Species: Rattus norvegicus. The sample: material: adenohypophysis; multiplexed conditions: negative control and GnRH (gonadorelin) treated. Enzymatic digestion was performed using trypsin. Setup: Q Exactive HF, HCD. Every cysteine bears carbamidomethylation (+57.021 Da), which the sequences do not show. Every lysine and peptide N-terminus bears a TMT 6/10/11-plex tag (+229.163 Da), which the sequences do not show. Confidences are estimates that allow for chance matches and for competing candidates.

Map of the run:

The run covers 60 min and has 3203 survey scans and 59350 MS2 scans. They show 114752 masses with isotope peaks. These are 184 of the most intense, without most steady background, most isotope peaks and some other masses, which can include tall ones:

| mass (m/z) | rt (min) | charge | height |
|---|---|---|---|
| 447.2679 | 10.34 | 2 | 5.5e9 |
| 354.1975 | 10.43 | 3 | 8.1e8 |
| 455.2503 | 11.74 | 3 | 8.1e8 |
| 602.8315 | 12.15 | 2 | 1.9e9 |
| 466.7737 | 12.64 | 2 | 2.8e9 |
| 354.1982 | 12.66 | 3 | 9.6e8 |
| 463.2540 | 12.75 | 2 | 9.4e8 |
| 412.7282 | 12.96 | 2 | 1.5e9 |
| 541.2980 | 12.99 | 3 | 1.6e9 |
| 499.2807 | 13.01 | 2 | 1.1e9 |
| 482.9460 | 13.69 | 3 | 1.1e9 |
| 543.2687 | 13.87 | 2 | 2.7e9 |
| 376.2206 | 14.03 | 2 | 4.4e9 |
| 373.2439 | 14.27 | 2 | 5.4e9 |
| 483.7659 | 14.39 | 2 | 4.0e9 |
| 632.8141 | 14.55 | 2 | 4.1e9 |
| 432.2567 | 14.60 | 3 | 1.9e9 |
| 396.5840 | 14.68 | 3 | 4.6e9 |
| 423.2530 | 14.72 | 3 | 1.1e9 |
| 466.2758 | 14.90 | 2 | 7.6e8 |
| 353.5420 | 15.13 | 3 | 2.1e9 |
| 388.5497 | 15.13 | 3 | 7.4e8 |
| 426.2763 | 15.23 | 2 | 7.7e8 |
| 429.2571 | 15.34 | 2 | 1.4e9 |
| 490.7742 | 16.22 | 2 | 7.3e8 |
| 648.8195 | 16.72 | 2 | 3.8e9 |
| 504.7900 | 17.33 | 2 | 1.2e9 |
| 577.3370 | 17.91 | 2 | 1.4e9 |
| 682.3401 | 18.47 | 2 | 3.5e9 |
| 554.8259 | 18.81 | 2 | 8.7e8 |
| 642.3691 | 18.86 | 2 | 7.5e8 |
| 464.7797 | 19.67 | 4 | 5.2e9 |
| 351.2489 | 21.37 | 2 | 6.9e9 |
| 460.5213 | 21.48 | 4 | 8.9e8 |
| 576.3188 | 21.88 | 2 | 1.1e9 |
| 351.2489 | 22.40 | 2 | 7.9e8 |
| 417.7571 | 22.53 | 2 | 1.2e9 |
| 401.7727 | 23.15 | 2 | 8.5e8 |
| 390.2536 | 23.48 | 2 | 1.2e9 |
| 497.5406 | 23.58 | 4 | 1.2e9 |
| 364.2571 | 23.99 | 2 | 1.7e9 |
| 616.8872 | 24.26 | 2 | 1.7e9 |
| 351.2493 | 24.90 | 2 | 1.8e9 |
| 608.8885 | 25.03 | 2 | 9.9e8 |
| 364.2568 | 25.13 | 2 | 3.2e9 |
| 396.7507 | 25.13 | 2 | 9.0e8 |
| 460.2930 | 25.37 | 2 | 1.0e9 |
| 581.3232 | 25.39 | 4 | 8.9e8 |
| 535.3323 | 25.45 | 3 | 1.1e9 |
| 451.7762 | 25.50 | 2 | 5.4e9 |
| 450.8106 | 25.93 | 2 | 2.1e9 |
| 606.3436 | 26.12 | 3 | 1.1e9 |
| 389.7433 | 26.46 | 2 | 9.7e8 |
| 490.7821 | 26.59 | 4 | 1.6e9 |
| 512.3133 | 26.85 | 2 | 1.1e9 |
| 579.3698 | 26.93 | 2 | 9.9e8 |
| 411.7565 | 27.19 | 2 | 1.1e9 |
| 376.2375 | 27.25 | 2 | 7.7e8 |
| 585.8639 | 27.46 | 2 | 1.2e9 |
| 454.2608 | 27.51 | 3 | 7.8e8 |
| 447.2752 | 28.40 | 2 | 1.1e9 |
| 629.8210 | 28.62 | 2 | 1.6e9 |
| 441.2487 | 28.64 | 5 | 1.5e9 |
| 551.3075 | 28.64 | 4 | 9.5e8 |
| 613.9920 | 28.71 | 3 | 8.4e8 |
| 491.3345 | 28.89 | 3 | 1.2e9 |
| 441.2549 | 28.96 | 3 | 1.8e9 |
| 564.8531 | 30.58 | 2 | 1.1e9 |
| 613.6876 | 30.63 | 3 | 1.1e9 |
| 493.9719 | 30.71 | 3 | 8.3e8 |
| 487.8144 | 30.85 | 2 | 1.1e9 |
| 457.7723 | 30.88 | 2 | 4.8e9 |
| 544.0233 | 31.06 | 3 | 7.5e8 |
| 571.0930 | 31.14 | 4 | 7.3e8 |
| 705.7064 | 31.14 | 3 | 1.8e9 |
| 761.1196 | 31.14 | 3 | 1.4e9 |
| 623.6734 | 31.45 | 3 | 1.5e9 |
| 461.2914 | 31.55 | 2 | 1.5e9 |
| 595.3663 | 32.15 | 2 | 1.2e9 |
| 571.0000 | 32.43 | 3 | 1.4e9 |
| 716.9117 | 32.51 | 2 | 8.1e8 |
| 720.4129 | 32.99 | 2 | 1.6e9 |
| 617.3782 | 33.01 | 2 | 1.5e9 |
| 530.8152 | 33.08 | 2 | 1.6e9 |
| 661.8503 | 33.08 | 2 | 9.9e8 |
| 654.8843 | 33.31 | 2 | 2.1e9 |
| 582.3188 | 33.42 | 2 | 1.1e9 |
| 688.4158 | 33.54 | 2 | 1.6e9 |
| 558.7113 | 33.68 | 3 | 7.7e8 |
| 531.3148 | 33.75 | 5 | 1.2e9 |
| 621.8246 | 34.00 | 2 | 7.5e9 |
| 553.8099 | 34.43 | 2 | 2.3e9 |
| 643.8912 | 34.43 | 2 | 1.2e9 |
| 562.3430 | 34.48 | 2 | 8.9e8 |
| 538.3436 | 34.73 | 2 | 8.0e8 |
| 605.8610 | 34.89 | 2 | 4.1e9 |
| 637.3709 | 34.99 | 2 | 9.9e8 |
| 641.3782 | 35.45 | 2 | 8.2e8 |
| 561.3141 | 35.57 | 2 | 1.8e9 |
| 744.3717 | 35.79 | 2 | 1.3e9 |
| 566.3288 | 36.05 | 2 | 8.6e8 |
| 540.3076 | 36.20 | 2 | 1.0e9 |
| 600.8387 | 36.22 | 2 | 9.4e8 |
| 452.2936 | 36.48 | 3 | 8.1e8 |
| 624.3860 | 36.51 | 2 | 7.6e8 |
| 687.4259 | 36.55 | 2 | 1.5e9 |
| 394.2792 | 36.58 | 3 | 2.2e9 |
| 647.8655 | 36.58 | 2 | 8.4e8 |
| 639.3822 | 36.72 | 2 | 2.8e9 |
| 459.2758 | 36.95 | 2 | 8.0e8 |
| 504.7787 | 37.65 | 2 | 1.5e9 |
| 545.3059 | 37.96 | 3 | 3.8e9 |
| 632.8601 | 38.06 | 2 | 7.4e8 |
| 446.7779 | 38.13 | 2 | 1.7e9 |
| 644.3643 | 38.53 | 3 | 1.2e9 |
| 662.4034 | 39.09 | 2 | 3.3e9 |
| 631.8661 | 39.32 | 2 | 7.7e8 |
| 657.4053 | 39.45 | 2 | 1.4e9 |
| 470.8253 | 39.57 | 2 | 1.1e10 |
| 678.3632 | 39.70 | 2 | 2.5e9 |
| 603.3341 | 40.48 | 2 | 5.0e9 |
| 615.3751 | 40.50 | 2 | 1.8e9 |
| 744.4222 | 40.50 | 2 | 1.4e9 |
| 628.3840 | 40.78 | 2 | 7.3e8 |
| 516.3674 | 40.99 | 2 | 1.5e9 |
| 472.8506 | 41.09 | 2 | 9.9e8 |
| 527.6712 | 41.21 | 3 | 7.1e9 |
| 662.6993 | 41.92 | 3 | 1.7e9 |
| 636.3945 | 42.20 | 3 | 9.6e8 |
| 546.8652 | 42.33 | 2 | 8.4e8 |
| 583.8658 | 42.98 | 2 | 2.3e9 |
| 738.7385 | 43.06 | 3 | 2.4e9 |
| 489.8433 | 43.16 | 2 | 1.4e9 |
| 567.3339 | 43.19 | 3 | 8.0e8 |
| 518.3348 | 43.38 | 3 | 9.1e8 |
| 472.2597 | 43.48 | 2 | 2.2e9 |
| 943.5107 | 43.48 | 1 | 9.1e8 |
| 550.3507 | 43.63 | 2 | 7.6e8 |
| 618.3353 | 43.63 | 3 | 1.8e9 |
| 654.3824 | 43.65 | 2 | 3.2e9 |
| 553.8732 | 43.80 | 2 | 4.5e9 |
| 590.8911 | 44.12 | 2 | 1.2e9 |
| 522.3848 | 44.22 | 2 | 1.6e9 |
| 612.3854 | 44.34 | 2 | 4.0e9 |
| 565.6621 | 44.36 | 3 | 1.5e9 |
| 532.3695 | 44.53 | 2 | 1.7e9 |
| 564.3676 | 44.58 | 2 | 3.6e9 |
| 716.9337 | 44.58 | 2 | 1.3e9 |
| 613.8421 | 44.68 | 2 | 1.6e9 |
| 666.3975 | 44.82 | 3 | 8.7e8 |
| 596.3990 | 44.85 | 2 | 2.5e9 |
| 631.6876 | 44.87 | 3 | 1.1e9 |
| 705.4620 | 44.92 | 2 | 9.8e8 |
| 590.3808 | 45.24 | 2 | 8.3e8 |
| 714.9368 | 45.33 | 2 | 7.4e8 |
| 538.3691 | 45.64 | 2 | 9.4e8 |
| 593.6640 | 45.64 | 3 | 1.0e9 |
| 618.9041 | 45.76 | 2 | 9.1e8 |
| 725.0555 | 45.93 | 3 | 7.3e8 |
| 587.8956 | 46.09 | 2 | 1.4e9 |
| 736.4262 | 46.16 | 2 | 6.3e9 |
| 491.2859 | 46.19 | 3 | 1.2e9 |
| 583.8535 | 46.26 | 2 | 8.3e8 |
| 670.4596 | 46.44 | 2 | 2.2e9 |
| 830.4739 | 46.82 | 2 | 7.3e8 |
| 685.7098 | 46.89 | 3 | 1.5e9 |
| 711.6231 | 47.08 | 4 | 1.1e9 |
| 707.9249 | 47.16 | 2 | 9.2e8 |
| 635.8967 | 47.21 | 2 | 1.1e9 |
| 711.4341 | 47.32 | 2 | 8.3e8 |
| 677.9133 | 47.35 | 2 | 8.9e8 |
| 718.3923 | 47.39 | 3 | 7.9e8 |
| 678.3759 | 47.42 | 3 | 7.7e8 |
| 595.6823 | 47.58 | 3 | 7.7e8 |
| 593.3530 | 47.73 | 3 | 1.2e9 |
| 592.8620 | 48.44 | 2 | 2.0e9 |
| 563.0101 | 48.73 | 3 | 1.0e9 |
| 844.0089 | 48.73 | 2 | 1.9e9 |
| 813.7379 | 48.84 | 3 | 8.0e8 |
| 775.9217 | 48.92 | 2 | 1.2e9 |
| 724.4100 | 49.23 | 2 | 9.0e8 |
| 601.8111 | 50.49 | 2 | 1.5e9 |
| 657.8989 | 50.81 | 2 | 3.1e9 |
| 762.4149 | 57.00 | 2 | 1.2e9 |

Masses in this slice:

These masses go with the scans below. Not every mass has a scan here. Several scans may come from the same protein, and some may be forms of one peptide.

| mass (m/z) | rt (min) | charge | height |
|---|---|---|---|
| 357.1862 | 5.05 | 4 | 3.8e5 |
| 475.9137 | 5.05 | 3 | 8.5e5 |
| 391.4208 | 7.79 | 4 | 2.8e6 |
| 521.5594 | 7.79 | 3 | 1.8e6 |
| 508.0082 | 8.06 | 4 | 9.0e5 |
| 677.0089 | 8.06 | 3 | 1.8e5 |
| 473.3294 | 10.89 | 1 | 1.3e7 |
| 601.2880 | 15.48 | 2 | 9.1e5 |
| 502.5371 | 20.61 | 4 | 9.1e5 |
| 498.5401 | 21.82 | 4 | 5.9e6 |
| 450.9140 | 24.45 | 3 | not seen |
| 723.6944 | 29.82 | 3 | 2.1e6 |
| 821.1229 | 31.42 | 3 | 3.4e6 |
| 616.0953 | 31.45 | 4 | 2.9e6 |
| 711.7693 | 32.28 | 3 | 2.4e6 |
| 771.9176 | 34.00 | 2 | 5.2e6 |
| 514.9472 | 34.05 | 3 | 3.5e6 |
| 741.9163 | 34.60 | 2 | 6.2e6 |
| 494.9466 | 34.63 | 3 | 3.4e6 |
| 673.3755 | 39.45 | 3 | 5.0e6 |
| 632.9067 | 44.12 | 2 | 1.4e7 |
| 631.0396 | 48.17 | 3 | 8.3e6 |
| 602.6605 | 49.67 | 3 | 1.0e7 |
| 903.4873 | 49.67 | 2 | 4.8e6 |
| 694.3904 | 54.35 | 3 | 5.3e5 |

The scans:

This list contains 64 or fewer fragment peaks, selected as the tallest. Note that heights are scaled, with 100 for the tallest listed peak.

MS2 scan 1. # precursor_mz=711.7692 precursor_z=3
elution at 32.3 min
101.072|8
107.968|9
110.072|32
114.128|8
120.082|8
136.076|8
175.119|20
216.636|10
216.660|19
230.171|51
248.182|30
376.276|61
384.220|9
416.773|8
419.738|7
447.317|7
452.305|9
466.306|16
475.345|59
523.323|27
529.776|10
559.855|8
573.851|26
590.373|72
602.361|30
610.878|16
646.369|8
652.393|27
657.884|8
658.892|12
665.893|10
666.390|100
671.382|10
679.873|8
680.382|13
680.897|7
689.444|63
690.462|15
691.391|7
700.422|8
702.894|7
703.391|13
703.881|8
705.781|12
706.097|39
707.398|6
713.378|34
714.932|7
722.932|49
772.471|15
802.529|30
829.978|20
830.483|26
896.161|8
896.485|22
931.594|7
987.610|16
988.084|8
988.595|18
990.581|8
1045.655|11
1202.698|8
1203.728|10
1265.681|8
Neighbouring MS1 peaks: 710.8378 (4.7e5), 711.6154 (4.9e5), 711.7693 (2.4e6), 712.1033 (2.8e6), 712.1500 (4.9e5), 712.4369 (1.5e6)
What each peak is:
* 376.276 = y1 +K
* 475.345 = y2 +V
* 590.373 = y3 +D
* 689.444 = y4 +V
* 802.529 = y5 +L
* 987.610 = y7 +GQ
* 1202.698 = y9 +NT
* 416.773 = b4++
* 931.594 = b5 +V
* 466.306 = b5++
* 1045.655 = b6 +N
* 523.323 = b6++
* 573.851 = b7++ +T
* 1203.728 = b8 +G
* 602.361 = b8++
* 666.390 = b9++ +Q
* 722.932 = b10++ +L
* 772.471 = b11++ +V
* 829.978 = b12++ +D
* 657.884 = b9-NH3++
* 706.097 = p-NH3+++
* 101.072 = immonium Q
* 230.171 = intact tag
* 830.483 = b12++ M+1
Best match: KGSTVNTGQLVDVK (0.99)
Protein: Programmed cell death 11 (Pdcd11, A0A8I6AB17)

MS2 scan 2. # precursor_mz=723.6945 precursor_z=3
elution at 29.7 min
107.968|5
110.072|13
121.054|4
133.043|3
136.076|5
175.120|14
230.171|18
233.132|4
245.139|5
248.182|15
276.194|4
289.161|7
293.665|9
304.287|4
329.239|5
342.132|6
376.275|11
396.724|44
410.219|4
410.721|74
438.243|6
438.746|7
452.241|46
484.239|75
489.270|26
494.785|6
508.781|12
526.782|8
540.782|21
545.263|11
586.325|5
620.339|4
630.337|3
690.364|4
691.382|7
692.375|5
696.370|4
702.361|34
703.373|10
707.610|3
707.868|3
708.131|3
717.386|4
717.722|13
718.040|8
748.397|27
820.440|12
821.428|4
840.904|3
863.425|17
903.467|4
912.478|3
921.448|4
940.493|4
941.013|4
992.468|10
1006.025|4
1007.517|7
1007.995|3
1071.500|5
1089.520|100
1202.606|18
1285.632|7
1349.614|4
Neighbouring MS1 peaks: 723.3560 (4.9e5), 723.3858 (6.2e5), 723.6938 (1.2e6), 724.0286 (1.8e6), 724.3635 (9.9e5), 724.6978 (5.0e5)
What each peak is:
* 175.120 = y1 +R
* 620.339 = y6
* 691.382 = y7 +A
* 748.397 = y8 +G
* 863.425 = y9 +D
* 992.468 = y10 +E
* 1089.520 = y11 +P
* 545.263 = y11++
* 1202.606 = y12 +L
* 840.904 = y16++
* 329.239 = b1 +V
* 489.270 = b2 +C
* 586.325 = b3 +P
* 820.440 = b5 +PH
* 410.721 = b5++
* 484.239 = b6++ +M(ox)
* 540.782 = b7++ +L
* 1071.500 = y11-H2O
* 903.467 = b6-CH4SO
* 702.361 = p-CH4SO+++
* 342.132 = int(PED)
* 110.072 = immonium H
* 133.043 = immonium C(cam)
* 230.171 = intact tag
Best match: VCPPHM(ox)LPEDGASLSSAR (0.99)
Protein: Mitochondrial fission factor (Mff, A0A0G2K2M2)

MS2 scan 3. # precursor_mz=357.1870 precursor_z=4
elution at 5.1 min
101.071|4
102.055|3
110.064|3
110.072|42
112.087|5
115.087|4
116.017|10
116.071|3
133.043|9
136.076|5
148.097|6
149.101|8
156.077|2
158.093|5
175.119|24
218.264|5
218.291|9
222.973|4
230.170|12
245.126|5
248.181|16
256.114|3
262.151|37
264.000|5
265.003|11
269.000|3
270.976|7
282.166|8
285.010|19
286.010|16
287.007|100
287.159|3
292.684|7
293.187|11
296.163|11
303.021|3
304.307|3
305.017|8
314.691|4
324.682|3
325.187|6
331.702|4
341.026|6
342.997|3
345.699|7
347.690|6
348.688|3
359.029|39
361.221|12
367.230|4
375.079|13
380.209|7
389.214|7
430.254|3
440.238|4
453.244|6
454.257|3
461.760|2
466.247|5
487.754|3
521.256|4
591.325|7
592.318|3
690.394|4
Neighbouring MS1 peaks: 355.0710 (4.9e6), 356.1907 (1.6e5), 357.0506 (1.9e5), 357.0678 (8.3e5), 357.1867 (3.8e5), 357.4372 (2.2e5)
What each peak is:
* 175.119 = y1 +R
* 262.151 = y2 +S
* 361.221 = y3 +V
* 521.256 = y4 +C
* 367.230 = b1 +H
* 454.257 = b2 +S
* 591.325 = b3 +H
* 296.163 = b3++
* 690.394 = b4 +V
* 345.699 = b4++
* 389.214 = b5++ +S
* 453.244 = b6++ +Q
* 158.093 = y1-NH3
* 245.126 = y2-NH3
* 287.159 = b3-H2O++
* 380.209 = b5-H2O++
* 101.071 = immonium Q
* 110.072 = immonium H
* 112.087 = immonium R-NH3
* 133.043 = immonium C(cam)
* 230.170 = intact tag
Best match: HSHVSQCVSR (0.99)
Protein: Programmed cell death 11 (Pdcd11, A0A8I6AB17)

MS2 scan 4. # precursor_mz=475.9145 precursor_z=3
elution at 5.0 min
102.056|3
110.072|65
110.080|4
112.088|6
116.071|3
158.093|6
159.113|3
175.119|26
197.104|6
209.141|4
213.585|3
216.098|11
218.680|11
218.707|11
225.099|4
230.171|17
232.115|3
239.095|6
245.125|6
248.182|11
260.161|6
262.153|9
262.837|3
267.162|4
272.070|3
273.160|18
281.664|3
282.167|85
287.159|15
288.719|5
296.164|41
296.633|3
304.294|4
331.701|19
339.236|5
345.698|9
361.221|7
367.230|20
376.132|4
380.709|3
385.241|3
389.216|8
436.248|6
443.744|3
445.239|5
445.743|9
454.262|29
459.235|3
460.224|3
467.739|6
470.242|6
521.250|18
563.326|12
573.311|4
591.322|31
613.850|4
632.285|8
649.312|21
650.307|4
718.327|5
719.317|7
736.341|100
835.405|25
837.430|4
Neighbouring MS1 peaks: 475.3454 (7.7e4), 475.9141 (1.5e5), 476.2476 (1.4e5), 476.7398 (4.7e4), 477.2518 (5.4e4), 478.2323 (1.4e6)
The same neutral mass as scan 3, in a different charge state and at about the same time. Recurring here: scan 3's b3, b3++, b4++, b5++, y1, y2, y3 and y4.
What each peak is:
* 175.119 = y1 +R
* 262.153 = y2 +S
* 361.221 = y3 +V
* 521.250 = y4 +C
* 649.312 = y5 +Q
* 736.341 = y6 +S
* 835.405 = y7 +V
* 367.230 = b1 +H
* 454.262 = b2 +S
* 591.322 = b3 +H
* 296.164 = b3++
* 345.698 = b4++ +V
* 389.216 = b5++ +S
* 158.093 = y1-NH3
* 245.125 = y2-NH3
* 632.285 = y5-NH3
* 718.327 = y6-H2O
* 719.317 = y6-NH3
* 436.248 = b2-H2O
* 573.311 = b3-H2O
* 287.159 = b3-H2O++
* 339.236 = a1
* 563.326 = a3
* 470.242 = p-NH3+++
* 197.104 = int(SH-CO)
* 216.098 = int(SQ)
* 225.099 = int(SH)
* 376.132 = int(SQC)
* 110.072 = immonium H
* 112.088 = immonium R-NH3
* 230.171 = intact tag
Best match: HSHVSQCVSR (0.99)
Protein: Programmed cell death 11 (Pdcd11, A0A8I6AB17)

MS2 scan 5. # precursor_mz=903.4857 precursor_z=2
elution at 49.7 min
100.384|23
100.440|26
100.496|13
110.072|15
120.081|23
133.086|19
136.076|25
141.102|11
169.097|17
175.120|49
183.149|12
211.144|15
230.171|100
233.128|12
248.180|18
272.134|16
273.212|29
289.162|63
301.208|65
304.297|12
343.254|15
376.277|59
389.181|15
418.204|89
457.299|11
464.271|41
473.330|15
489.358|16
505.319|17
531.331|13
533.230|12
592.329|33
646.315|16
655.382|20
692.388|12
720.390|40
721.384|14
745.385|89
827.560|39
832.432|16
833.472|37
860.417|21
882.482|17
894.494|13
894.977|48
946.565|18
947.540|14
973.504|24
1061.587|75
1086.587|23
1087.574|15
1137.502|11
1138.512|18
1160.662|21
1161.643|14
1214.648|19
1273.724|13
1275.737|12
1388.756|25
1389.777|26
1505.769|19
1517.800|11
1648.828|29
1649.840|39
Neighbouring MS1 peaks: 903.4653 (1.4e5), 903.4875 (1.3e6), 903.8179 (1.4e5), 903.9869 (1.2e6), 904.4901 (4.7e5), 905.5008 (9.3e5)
What each peak is:
* 175.120 = y1 +R
* 289.162 = y2 +N
* 418.204 = y3 +E
* 533.230 = y4 +D
* 646.315 = y5 +L
* 745.385 = y6 +V
* 860.417 = y7 +D
* 973.504 = y8 +L
* 1086.587 = y9 +I
* 1214.648 = y10 +Q
* 1505.769 = y12 +YQ
* 301.208 = b1 +A
* 464.271 = b2 +Y
* 592.329 = b3 +Q
* 720.390 = b4 +Q
* 833.472 = b5 +I
* 946.565 = b6 +L
* 1061.587 = b7 +D
* 1160.662 = b8 +V
* 1273.724 = b9 +L
* 1388.756 = b10 +D
* 1517.800 = b11 +E
* 272.134 = y2-NH3
* 273.212 = a1
* 894.494 = p-H2O++
* 894.977 = p-NH3++
* 136.076 = immonium Y
* 230.171 = intact tag
Best match: AYQQILDVLDENR (0.99)
Protein: Mitochondrial fission factor (Mff, A0A0G2K2M2)

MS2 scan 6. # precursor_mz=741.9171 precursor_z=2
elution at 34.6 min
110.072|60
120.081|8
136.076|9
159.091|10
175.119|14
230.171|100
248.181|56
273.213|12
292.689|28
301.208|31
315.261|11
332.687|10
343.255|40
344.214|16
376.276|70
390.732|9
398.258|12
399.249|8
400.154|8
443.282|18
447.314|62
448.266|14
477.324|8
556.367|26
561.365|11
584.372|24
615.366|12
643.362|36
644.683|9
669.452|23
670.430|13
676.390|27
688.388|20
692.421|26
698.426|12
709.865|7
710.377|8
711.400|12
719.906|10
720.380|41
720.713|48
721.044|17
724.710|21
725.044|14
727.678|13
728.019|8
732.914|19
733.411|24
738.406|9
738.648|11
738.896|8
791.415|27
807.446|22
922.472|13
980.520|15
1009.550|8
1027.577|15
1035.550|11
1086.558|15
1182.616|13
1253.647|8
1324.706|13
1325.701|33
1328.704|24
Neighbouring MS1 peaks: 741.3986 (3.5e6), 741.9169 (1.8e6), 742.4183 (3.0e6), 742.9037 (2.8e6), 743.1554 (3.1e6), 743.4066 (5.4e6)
What each peak is:
* 376.276 = y1 +K
* 477.324 = y2 +T
* 692.421 = y4 +TN
* 807.446 = y5 +D
* 922.472 = y6 +D
* 1035.550 = y7 +L
* 1182.616 = y8 +F
* 301.208 = b1 +A
* 561.365 = b3 +FL
* 676.390 = b4 +D
* 791.415 = b5 +D
* 273.213 = a1
* 732.914 = p-H2O++
* 733.411 = p-NH3++
* 120.081 = immonium F
* 230.171 = intact tag
Best match: AFLDDTNTK (0.99)
Protein: Dedicator of cytokinesis 9 (Dock9, F1LSM8)

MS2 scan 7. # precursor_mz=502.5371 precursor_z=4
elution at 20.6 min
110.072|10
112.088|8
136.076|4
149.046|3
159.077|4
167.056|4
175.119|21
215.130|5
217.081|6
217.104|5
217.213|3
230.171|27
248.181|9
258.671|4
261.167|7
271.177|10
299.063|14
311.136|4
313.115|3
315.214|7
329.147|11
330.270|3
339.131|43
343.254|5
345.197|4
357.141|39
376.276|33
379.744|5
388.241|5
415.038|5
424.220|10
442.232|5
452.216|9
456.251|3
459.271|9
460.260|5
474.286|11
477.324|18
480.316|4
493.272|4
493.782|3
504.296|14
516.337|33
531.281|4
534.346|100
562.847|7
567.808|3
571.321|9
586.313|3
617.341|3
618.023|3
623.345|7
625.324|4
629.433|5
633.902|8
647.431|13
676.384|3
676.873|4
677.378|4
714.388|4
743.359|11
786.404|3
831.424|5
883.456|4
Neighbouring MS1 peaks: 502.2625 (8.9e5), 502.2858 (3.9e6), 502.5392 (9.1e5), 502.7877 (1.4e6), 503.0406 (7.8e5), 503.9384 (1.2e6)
What each peak is:
* 376.276 = y1 +K
* 623.345 = y3 +SC
* 786.404 = y4 +Y
* 883.456 = y5 +P
* 442.232 = y5++
* 343.254 = b1 +I
* 480.316 = b2 +H
* 562.847 = b6++
* 676.384 = y7-H2O++
* 676.873 = y7-NH3++
* 110.072 = immonium H
* 136.076 = immonium Y
* 230.171 = intact tag
* 677.378 = y7-NH3++ M+1
Best match: IHTGEKPYSCK (0.90)
Protein: Zinc finger protein 30 homolog (rCG_54648, A6J9T2)

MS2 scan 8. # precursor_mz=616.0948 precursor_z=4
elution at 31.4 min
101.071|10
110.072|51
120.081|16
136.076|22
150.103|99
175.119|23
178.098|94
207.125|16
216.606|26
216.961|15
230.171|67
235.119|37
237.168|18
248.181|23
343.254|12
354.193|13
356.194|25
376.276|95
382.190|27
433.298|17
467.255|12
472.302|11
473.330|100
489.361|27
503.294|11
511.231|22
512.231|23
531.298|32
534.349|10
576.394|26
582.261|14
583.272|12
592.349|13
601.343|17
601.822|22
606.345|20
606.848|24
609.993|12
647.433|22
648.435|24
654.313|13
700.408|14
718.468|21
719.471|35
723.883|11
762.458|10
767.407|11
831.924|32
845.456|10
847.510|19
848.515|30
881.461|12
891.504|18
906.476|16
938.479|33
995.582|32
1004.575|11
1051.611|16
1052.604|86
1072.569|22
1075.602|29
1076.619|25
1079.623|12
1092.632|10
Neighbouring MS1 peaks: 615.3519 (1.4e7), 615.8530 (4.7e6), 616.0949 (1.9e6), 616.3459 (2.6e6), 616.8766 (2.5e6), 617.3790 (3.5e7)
What each peak is:
* 376.276 = y1 +K
* 473.330 = y2 +P
* 237.168 = y2++
* 723.883 = b12++
* 767.407 = b13++ +S
* 831.924 = b14++ +E
* 881.461 = b15++ +V
* 938.479 = b16++ +N
* 230.171 = intact tag
Best match: SSVGINRPTM(ox)SASEVNIPK (0.90)
Protein: DDHD domain containing 2 (Ddhd2, D3ZJ91)

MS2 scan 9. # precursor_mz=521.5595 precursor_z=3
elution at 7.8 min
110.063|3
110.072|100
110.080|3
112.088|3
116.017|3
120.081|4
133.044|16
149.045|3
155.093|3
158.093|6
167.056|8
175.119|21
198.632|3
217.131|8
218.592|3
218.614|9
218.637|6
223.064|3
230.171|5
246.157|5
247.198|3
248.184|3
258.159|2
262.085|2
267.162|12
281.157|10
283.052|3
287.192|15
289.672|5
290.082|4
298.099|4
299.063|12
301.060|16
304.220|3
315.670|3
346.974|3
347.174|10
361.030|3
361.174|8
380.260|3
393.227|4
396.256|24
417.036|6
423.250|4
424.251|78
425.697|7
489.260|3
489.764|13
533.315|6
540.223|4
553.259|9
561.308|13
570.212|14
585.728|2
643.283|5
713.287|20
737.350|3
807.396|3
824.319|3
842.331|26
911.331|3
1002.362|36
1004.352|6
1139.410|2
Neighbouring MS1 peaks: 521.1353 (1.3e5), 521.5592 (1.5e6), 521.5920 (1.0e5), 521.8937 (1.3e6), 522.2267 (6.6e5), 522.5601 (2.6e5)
What each peak is:
* 175.119 = y1 +R
* 246.157 = y2 +A
* 393.227 = y3 +F
* 553.259 = y4 +C
* 713.287 = y5 +C
* 842.331 = y6 +E
* 1002.362 = y7 +C
* 1139.410 = y8 +H
* 570.212 = y8++
* 287.192 = b1 +G
* 424.251 = b2 +H
* 561.308 = b3 +H
* 281.157 = b3++
* 361.174 = b4++ +C
* 425.697 = b5++ +E
* 585.728 = b7++ +CC
* 158.093 = y1-NH3
* 824.319 = y6-H2O
* 396.256 = a2
* 533.315 = a3
* 262.085 = int(CE-CO)
* 290.082 = int(CE)
* 298.099 = int(HC)
* 110.072 = immonium H
* 112.088 = immonium R-NH3
* 120.081 = immonium F
* 133.044 = immonium C(cam)
* 230.171 = intact tag
Best match: GHHCECCFAR (0.99)
Protein: N-lysine methyltransferase SMYD2 (Smyd2, Q7M6Z3)

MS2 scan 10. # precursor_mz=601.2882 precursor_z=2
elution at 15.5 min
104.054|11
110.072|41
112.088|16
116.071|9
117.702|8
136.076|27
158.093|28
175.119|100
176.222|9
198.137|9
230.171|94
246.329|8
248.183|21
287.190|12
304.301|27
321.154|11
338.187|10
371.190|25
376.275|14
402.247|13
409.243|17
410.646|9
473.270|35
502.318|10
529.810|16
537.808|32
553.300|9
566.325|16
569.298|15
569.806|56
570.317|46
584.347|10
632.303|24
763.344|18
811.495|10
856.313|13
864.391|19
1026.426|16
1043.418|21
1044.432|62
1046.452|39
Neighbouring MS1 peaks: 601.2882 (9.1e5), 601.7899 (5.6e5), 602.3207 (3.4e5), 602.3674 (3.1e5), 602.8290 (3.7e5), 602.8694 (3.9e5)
What each peak is:
* 175.119 = y1 +R
* 338.187 = y2 +Y
* 287.190 = b1 +G
* 632.303 = b4 +CAN
* 763.344 = b5 +M
* 864.391 = b6 +T
* 158.093 = y1-NH3
* 321.154 = y2-NH3
* 104.054 = immonium M
* 112.088 = immonium R-NH3
* 136.076 = immonium Y
* 230.171 = intact tag
Best match: GCANMTYR (0.98)
Protein: Anoctamin (Ano10, A0ABK0LE79)

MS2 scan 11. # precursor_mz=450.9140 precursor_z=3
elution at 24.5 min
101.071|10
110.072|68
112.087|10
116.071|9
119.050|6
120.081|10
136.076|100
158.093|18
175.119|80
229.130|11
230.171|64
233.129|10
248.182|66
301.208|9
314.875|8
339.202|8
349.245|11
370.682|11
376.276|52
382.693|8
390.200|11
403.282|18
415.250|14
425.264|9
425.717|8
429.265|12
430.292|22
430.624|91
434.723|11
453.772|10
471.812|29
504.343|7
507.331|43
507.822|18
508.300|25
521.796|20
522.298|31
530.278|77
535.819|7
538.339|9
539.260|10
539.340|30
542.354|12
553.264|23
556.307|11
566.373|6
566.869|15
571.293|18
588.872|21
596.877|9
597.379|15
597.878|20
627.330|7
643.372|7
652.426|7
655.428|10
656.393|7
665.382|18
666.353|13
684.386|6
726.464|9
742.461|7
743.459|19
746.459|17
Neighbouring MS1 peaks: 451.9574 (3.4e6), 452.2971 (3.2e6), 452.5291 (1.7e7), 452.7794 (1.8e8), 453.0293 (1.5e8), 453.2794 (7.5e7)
What each peak is:
* 175.119 = y1 +R
* 571.293 = y5
* 684.386 = y6 +L
* 390.200 = b1 +C
* 553.264 = b2 +Y
* 666.353 = b3 +I
* 158.093 = y1-NH3
* 110.072 = immonium H
* 112.087 = immonium R-NH3
* 136.076 = immonium Y
* 230.171 = intact tag
Best match: CYILSTAHR at M+1 (0.95)
Protein: Programmed cell death 11 (Pdcd11, A0A8I6AB17)

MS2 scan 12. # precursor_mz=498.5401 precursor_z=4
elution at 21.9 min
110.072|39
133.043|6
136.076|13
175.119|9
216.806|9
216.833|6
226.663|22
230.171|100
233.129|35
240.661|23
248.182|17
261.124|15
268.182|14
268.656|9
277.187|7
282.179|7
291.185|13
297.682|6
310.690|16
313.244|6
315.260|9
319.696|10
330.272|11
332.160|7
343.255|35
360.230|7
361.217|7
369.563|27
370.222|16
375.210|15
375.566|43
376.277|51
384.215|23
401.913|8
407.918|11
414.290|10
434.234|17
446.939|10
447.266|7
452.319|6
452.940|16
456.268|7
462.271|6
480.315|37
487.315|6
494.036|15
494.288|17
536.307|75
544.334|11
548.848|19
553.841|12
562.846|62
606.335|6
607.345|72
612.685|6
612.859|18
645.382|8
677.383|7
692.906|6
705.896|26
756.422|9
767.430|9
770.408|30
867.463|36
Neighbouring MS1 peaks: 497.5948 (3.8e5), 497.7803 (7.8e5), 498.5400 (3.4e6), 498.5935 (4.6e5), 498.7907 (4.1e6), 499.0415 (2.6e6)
What each peak is:
* 376.277 = y1 +K
* 536.307 = y2 +C
* 268.656 = y2++
* 607.345 = y3 +A
* 770.408 = y4 +Y
* 867.463 = y5 +P
* 434.234 = y5++
* 612.859 = y6++ +K
* 677.383 = y7++ +E
* 705.896 = y8++ +G
* 756.422 = y9++ +T
* 343.255 = b1 +I
* 480.315 = b2 +H
* 240.661 = b2++
* 291.185 = b3++ +T
* 319.696 = b4++ +G
* 767.430 = b5 +E
* 384.215 = b5++
* 562.846 = b6++ +K
* 375.566 = b6+++
* 407.918 = b7+++ +P
* 692.906 = b8++ +Y
* 462.271 = b8+++
* 282.179 = b3-H2O++
* 310.690 = b4-H2O++
* 375.210 = b5-H2O++
* 553.841 = b6-H2O++
* 315.260 = a1
* 452.319 = a2
* 494.036 = p-H2O++++
* 494.288 = p-NH3++++
* 233.129 = int(PY-CO)
* 261.124 = int(PY)
* 332.160 = int(PYA)
* 544.334 = int(GEK)
* 645.382 = int(TGEK)
* 110.072 = immonium H
* 133.043 = immonium C(cam)
* 136.076 = immonium Y
* 230.171 = intact tag
Best match: IHTGEKPYACK (0.50); LHTGEKPYACK (0.50)
I/L variants: identical fragment masses.
Protein: Zinc finger protein 30 homolog (rCG_54648, A6J9T2) (or a close relative)

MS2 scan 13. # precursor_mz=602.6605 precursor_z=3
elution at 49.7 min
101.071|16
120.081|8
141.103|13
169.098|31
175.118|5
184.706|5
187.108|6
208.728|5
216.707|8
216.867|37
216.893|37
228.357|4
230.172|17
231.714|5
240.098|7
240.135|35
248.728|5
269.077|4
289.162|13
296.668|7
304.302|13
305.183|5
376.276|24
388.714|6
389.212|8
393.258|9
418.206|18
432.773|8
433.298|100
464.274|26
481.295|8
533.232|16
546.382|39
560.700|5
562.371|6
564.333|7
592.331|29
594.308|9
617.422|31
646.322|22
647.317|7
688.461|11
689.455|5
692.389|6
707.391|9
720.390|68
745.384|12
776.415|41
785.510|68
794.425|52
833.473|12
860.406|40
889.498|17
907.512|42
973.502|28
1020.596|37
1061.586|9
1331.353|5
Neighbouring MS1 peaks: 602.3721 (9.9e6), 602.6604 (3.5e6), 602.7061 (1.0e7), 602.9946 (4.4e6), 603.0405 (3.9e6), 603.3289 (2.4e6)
The same neutral mass as scan 5, in a different charge state and at about the same time. Shared peaks include that scan's y1, y2, y3, y4, y5, y6, y7 and y8.
What each peak is:
* 175.118 = y1 +R
* 289.162 = y2 +N
* 418.206 = y3 +E
* 533.232 = y4 +D
* 646.322 = y5 +L
* 745.384 = y6 +V
* 860.406 = y7 +D
* 973.502 = y8 +L
* 464.274 = b2 +AY
* 592.331 = b3 +Q
* 720.390 = b4 +Q
* 833.473 = b5 +I
* 1061.586 = b7 +LD
* 564.333 = a3
* 101.071 = immonium Q
* 230.172 = intact tag
Best match: AYQQILDVLDENR (0.99)
Protein: Mitochondrial fission factor (Mff, A0A0G2K2M2)

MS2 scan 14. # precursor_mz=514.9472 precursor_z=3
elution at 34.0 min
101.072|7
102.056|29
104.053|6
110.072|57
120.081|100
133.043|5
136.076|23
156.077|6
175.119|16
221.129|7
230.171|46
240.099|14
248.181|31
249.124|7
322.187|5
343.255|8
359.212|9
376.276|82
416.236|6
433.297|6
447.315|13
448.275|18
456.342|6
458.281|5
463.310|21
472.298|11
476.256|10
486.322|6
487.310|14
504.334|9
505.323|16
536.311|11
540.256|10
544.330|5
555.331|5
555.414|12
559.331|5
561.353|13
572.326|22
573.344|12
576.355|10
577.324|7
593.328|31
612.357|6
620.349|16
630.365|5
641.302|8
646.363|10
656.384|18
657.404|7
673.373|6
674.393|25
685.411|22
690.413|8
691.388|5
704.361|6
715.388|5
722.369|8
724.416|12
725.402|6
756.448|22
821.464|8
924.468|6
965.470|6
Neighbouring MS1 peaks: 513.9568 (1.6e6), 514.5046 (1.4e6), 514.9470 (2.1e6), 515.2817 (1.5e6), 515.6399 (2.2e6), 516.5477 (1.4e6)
What each peak is:
* 376.276 = y1 +K
* 536.311 = y2 +C
* 593.328 = y3 +G
* 722.369 = y4 +E
* 359.212 = b1 +E
* 472.298 = b2 +I
* 573.344 = b3 +T
* 674.393 = b4 +T
* 821.464 = b5 +F
* 704.361 = y4-H2O
* 555.331 = b3-H2O
* 656.384 = b4-H2O
* 102.056 = immonium E
* 120.081 = immonium F
* 133.043 = immonium C(cam)
* 230.171 = intact tag
Best match: EITTFEGCK (0.99)
Protein: RNA binding motif protein 28 (Rbm28, D4A5K7)

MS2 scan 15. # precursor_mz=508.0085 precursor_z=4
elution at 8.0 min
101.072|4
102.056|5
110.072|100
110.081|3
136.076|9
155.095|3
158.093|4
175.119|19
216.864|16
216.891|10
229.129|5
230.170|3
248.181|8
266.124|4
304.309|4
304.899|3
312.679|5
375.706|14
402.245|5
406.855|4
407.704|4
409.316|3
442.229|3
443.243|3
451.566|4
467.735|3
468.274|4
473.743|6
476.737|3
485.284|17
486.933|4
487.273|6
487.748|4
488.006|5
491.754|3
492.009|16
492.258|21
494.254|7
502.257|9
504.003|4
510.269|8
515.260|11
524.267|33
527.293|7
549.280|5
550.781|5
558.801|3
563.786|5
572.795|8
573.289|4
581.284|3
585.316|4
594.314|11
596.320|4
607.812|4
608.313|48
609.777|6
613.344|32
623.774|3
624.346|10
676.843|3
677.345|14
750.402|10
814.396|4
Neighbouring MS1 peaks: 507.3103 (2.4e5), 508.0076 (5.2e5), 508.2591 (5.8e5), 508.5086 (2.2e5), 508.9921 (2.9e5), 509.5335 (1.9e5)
What each peak is:
* 175.119 = y1 +R
* 402.245 = y3 +NL
* 549.280 = y4 +M(ox)
* 677.345 = y5 +Q
* 814.396 = y6 +H
* 407.704 = y6++
* 491.754 = y8++ +PA
* 473.743 = b7++
* 524.267 = b8++ +T
* 572.795 = b9++ +P
* 608.313 = b10++ +A
* 676.843 = b11++ +H
* 451.566 = b11+++
* 494.254 = b12+++ +Q
* 581.284 = b14+++ +M(ox)N
* 158.093 = y1-NH3
* 485.284 = y4-CH4SO
* 613.344 = y5-CH4SO
* 750.402 = y6-CH4SO
* 375.706 = y6-CH4SO++
* 585.316 = b3-NH3
* 515.260 = b8-H2O++
* 563.786 = b9-H2O++
* 492.009 = p-CH4SO++++
* 266.124 = int(HQ)
* 101.072 = immonium Q
* 102.056 = immonium E
* 110.072 = immonium H
* 230.170 = intact tag
* 492.258 = p-CH4SO++++ M+1
Best match: SREEASGTPAHQM(ox)NLR (0.99)
Protein: FERM domain containing kindlin 2 (Fermt2, A0A8I6G699)

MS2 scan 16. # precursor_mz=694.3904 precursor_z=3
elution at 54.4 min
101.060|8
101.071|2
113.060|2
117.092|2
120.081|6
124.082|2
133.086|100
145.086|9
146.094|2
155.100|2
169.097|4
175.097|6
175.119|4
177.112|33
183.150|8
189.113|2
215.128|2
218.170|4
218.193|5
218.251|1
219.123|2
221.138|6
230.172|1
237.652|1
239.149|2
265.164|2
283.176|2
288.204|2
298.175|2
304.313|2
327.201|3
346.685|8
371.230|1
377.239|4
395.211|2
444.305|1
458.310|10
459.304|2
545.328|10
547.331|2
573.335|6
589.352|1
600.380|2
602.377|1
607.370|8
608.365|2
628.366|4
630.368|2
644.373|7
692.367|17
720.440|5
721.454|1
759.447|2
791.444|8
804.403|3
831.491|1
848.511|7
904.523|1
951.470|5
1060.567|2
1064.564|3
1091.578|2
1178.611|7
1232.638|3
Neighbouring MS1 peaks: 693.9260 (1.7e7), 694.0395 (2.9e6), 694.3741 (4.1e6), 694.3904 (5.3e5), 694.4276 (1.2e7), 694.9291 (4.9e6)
What each peak is:
* 175.119 = y1 +R
* 288.204 = y2 +L
* 644.373 = y6
* 804.403 = y7 +C
* 951.470 = y8 +F
* 1064.564 = y9 +L
* 1232.638 = y11 +PA
* 444.305 = b2 +LT
* 607.370 = b3 +Y
* 720.440 = b4 +L
* 848.511 = b5 +Q
* 589.352 = b3-H2O
* 831.491 = b5-NH3
* 101.071 = immonium Q
* 120.081 = immonium F
* 230.172 = intact tag
Best match: LTYLQPALFCGLGELR at M+1 (0.99)
Protein: Insulin-like growth factor-binding protein complex acid labile subunit (Igfals, P35859)

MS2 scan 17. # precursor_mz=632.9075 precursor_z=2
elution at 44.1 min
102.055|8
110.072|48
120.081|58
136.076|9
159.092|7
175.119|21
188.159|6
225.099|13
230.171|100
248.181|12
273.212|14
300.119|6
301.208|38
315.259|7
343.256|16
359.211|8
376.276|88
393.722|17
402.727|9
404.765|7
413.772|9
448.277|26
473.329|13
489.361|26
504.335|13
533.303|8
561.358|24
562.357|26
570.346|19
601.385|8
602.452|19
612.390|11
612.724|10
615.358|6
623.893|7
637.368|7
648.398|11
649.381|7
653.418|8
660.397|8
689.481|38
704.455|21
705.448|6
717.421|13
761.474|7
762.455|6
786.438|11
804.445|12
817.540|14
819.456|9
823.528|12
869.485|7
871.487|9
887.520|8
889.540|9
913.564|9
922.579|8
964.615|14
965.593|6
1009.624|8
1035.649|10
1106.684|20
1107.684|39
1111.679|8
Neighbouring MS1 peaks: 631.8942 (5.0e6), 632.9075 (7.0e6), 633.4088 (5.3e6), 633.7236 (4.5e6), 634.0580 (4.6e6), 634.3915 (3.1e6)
What each peak is:
* 376.276 = y1 +K
* 504.335 = y2 +Q
* 704.455 = y4 +SL
* 817.540 = y5 +L
* 964.615 = y6 +F
* 301.208 = b1 +A
* 448.277 = b2 +F
* 561.358 = b3 +L
* 648.398 = b4 +S
* 761.474 = b5 +L
* 889.540 = b6 +Q
* 273.212 = a1
* 623.893 = p-H2O++
* 120.081 = immonium F
* 230.171 = intact tag
Best match: AFLSLQK (0.99)
Protein: Programmed cell death 11 (Pdcd11, A0A8I6AB17)
Likely also present: M(ox)ALVGLGVSHSILK, charge 3, m/z 633.72; its peaks: y2 489.361, b4 660.397, y4 689.481, b5 717.421, b7 887.520, y6 913.564

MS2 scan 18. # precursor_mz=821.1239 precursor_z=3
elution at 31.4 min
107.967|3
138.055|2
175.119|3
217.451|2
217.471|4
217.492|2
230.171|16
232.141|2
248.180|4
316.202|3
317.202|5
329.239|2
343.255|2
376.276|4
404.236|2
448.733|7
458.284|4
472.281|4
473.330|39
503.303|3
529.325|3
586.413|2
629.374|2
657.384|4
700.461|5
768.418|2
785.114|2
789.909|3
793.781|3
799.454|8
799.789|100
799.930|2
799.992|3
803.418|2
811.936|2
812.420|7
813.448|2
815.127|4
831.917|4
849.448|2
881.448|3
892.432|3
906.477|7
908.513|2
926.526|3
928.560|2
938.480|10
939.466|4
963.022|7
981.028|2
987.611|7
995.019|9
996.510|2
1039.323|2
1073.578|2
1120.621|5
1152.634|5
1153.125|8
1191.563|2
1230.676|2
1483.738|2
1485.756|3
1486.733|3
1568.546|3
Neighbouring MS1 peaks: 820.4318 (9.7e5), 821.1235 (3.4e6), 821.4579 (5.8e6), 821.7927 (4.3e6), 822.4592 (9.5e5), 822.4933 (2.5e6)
The same neutral mass as scan 8, at another charge and at about the same time. Recurring here: scan 8's b14++, b15++, b16++, y1 and y2.
What each peak is:
* 376.276 = y1 +K
* 473.330 = y2 +P
* 586.413 = y3 +I
* 700.461 = y4 +N
* 928.560 = y6 +EV
* 317.202 = b1 +S
* 404.236 = b2 +S
* 503.303 = b3 +V
* 472.281 = b7++
* 831.917 = b14++
* 881.448 = b15++ +V
* 938.480 = b16++ +N
* 995.019 = b17++ +I
* 926.526 = b7-NH3
* 799.789 = p-CH4SO+++
* 815.127 = p-H2O+++
* 230.171 = intact tag
Best match: SSVGINRPTM(ox)SASEVNIPK (0.99)
Protein: DDHD domain containing 2 (Ddhd2, D3ZJ91)

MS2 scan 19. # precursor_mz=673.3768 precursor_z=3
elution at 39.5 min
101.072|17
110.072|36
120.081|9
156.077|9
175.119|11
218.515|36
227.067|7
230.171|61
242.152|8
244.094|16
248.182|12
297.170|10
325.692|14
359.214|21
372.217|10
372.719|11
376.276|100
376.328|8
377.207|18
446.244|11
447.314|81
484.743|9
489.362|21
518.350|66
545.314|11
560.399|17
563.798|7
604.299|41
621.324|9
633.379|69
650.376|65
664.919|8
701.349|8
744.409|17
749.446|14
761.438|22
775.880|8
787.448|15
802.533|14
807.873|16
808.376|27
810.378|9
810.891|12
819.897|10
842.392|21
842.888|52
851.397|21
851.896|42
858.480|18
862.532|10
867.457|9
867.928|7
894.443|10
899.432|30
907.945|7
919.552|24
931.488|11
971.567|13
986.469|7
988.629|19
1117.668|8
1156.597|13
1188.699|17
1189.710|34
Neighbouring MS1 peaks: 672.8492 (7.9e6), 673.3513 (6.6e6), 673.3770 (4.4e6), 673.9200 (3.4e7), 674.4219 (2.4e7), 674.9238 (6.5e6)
What each peak is:
* 175.119 = y1 +R
* 650.376 = y5
* 325.692 = y5++
* 749.446 = y6 +V
* 862.532 = y7 +L
* 919.552 = y8 +G
* 604.299 = b3 +MNE
* 701.349 = b4 +P
* 1156.597 = b9
* 101.072 = immonium Q
* 110.072 = immonium H
* 230.171 = intact tag
Best match: MNEPPTSLGLVPHQIR (0.99)
Protein: Ubiquitin-like modifier-activating enzyme ATG7 (Atg7, Q641Y5)

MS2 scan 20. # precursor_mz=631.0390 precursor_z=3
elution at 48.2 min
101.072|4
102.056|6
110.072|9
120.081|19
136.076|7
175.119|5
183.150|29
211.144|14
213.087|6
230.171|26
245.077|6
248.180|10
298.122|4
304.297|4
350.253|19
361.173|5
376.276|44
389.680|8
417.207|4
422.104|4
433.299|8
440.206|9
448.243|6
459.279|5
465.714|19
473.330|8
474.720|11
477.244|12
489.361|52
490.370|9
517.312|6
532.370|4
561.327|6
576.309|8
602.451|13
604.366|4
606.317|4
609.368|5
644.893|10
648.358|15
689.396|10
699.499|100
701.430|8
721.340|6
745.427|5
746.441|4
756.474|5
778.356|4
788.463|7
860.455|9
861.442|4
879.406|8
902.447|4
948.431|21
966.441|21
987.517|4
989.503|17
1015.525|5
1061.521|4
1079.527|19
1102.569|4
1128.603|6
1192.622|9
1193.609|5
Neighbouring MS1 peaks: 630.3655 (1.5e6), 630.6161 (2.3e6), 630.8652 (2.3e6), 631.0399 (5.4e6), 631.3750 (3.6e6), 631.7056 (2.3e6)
What each peak is:
* 376.276 = y1 +K
* 489.361 = y2 +L
* 602.451 = y3 +I
* 699.499 = y4 +P
* 350.253 = y4++
* 459.279 = b2 +TQ
* 606.317 = b3 +M(ox)
* 721.340 = b4 +D
* 778.356 = b5 +G
* 879.406 = b6 +T
* 966.441 = b7 +S
* 1079.527 = b8 +L
* 1192.622 = b9 +L
* 902.447 = b7-CH4SO
* 948.431 = b7-H2O
* 1015.525 = b8-CH4SO
* 1061.521 = b8-H2O
* 183.150 = int(LP-CO)
* 211.144 = int(LP)
* 101.072 = immonium Q
* 230.171 = intact tag
Best match: TQM(ox)DGTSLLPILK (0.99)
Protein: N-acetylglucosamine-6-sulfatase (Gns, Q32KJ5)

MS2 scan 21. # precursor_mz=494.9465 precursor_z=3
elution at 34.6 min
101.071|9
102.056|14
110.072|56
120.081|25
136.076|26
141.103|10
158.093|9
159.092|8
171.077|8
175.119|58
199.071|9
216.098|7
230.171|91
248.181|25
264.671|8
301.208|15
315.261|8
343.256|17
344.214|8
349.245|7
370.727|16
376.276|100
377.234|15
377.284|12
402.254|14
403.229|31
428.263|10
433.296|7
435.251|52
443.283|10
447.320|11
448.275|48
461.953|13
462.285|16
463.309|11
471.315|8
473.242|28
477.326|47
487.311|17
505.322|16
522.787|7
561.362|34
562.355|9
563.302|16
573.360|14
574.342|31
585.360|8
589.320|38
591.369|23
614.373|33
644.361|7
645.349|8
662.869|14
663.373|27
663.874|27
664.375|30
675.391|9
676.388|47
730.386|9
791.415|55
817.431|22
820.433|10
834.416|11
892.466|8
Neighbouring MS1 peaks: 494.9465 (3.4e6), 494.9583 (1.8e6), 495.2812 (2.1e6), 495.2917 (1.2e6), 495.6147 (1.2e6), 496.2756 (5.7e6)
The same neutral mass as scan 6, in a different charge state and at about the same time. Recurring here: that scan's b1, b3, b4, b5, y1 and y2.
What each peak is:
* 376.276 = y1 +K
* 477.326 = y2 +T
* 591.369 = y3 +N
* 301.208 = b1 +A
* 448.275 = b2 +F
* 561.362 = b3 +L
* 676.388 = b4 +D
* 791.415 = b5 +D
* 892.466 = b6 +T
* 573.360 = y3-H2O
* 574.342 = y3-NH3
* 675.391 = y4-NH3
* 120.081 = immonium F
* 230.171 = intact tag
Best match: AFLDDTNTK (0.99)
Protein: Dedicator of cytokinesis 9 (Dock9, F1LSM8)

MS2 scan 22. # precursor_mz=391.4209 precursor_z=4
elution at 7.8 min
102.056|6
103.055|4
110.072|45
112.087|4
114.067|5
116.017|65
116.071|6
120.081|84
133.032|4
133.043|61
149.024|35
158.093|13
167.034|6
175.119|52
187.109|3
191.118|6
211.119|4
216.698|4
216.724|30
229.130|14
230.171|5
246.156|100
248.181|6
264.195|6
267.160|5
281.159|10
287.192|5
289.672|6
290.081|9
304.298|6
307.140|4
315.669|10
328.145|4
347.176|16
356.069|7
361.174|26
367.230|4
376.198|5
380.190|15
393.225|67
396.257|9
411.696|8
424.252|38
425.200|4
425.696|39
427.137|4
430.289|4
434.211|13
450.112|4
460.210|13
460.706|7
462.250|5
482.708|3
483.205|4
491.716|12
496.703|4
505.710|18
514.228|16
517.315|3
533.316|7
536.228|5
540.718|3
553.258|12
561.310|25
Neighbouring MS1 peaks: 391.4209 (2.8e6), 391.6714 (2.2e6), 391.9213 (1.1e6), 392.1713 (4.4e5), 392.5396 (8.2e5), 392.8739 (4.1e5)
The same neutral mass as scan 9, at another charge and at about the same time. The peaks in common include scan 9's b3, b3++, b4++, b5++, y1, y2, y3 and y4.
What each peak is:
* 175.119 = y1 +R
* 246.156 = y2 +A
* 393.225 = y3 +F
* 553.258 = y4 +C
* 287.192 = b1 +G
* 424.252 = b2 +H
* 561.310 = b3 +H
* 281.159 = b3++
* 361.174 = b4++ +C
* 425.696 = b5++ +E
* 505.710 = b6++ +C
* 158.093 = y1-NH3
* 229.130 = y2-NH3
* 376.198 = y3-NH3
* 536.228 = y4-NH3
* 496.703 = b6-H2O++
* 396.257 = a2
* 533.316 = a3
* 290.081 = int(CE)
* 427.137 = int(HCE)
* 450.112 = int(CEC)
* 102.056 = immonium E
* 110.072 = immonium H
* 112.087 = immonium R-NH3
* 120.081 = immonium F
* 133.043 = immonium C(cam)
* 230.171 = intact tag
Best match: GHHCECCFAR (0.99)
Protein: N-lysine methyltransferase SMYD2 (Smyd2, Q7M6Z3)

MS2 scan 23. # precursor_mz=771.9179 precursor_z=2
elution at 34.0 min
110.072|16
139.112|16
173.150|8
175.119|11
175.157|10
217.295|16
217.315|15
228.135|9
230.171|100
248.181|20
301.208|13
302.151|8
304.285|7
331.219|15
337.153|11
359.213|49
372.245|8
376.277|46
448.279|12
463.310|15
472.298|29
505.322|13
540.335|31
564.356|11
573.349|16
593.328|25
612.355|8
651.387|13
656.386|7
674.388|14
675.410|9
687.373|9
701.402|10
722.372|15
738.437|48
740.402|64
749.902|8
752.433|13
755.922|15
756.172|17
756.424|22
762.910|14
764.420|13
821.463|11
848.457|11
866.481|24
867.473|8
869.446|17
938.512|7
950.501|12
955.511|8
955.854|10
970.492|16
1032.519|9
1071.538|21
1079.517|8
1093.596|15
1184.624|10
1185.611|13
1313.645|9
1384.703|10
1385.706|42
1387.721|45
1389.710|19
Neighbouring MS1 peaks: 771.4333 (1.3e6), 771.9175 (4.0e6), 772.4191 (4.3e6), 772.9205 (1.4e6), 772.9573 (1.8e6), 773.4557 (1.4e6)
The same neutral mass as scan 14, in a different charge state and at about the same time. Shared peaks include scan 14's b1, b2, b3, b4, b5, y1, y3 and y4.
What each peak is:
* 376.277 = y1 +K
* 593.328 = y3 +GC
* 722.372 = y4 +E
* 869.446 = y5 +F
* 970.492 = y6 +T
* 1071.538 = y7 +T
* 1184.624 = y8 +I
* 359.213 = b1 +E
* 472.298 = b2 +I
* 573.349 = b3 +T
* 674.388 = b4 +T
* 821.463 = b5 +F
* 950.501 = b6 +E
* 656.386 = b4-H2O
* 331.219 = a1
* 762.910 = p-H2O++
* 230.171 = intact tag
Best match: EITTFEGCK (0.99)
Protein: RNA binding motif protein 28 (Rbm28, D4A5K7)

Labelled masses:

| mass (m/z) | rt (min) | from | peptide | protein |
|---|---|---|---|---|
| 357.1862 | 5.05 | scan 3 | HSHVSQCVSR | Pdcd11 |
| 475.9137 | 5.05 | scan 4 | HSHVSQCVSR | Pdcd11 |
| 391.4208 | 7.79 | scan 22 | GHHCECCFAR | Smyd2 |
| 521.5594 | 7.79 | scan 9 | GHHCECCFAR | Smyd2 |
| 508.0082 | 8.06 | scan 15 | SREEASGTPAHQM(ox)NLR | Fermt2 |
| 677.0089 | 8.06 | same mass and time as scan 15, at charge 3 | SREEASGTPAHQM(ox)NLR | Fermt2 |
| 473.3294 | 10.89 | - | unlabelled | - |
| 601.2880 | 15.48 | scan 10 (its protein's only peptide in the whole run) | GCANMTYR | Ano10 (rests on one peptide) |
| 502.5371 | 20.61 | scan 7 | IHTGEKPYSCK | Zinc finger protein 30 homolog (A6J9T2) |
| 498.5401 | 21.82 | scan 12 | IHTGEKPYACK (I or L uncertain) | Zinc finger protein 30 homolog (A6J9T2) (or a close relative) |
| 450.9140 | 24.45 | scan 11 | CYILSTAHR at M+1 | Pdcd11 |
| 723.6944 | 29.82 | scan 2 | VCPPHM(ox)LPEDGASLSSAR | Mff |
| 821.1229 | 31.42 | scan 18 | SSVGINRPTM(ox)SASEVNIPK | Ddhd2 |
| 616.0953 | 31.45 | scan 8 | SSVGINRPTM(ox)SASEVNIPK | Ddhd2 |
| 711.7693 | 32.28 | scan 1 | KGSTVNTGQLVDVK | Pdcd11 |
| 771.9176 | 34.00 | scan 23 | EITTFEGCK | Rbm28 |
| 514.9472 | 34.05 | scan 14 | EITTFEGCK | Rbm28 |
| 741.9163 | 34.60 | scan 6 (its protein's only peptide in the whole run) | AFLDDTNTK | Dock9 (rests on one peptide) |
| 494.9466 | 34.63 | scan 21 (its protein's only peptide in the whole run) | AFLDDTNTK | Dock9 (rests on one peptide) |
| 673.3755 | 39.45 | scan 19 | MNEPPTSLGLVPHQIR | Atg7 |
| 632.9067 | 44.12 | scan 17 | AFLSLQK | Pdcd11 |
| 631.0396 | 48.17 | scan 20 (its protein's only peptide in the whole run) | TQM(ox)DGTSLLPILK | Gns (rests on one peptide) |
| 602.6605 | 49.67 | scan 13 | AYQQILDVLDENR | Mff |
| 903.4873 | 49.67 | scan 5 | AYQQILDVLDENR | Mff |
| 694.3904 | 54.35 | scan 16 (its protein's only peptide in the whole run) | LTYLQPALFCGLGELR at M+1 | Igfals (rests on one peptide) |

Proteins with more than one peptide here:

- Scans 1, 3, 4, 11 and 17: 4 peptides of Programmed cell death 11 (Pdcd11, A0A8I6AB17). These scans cover residues 213-219, 629-642, 1288-1296 and 1358-1367 of its 1794 residues.
- Scans 2, 5 and 13: 2 peptides of Mitochondrial fission factor (Mff, A0A0G2K2M2). These scans cover residues 208-225 and 238-250 of its 353 residues.
- Scans 7 and 12: 2 peptides of Zinc finger protein 30 homolog (rCG_54648, A6J9T2). These scans cover residues 207-217 and 731-741 of its 987 residues. 1 of the peptides could also come from a close relative.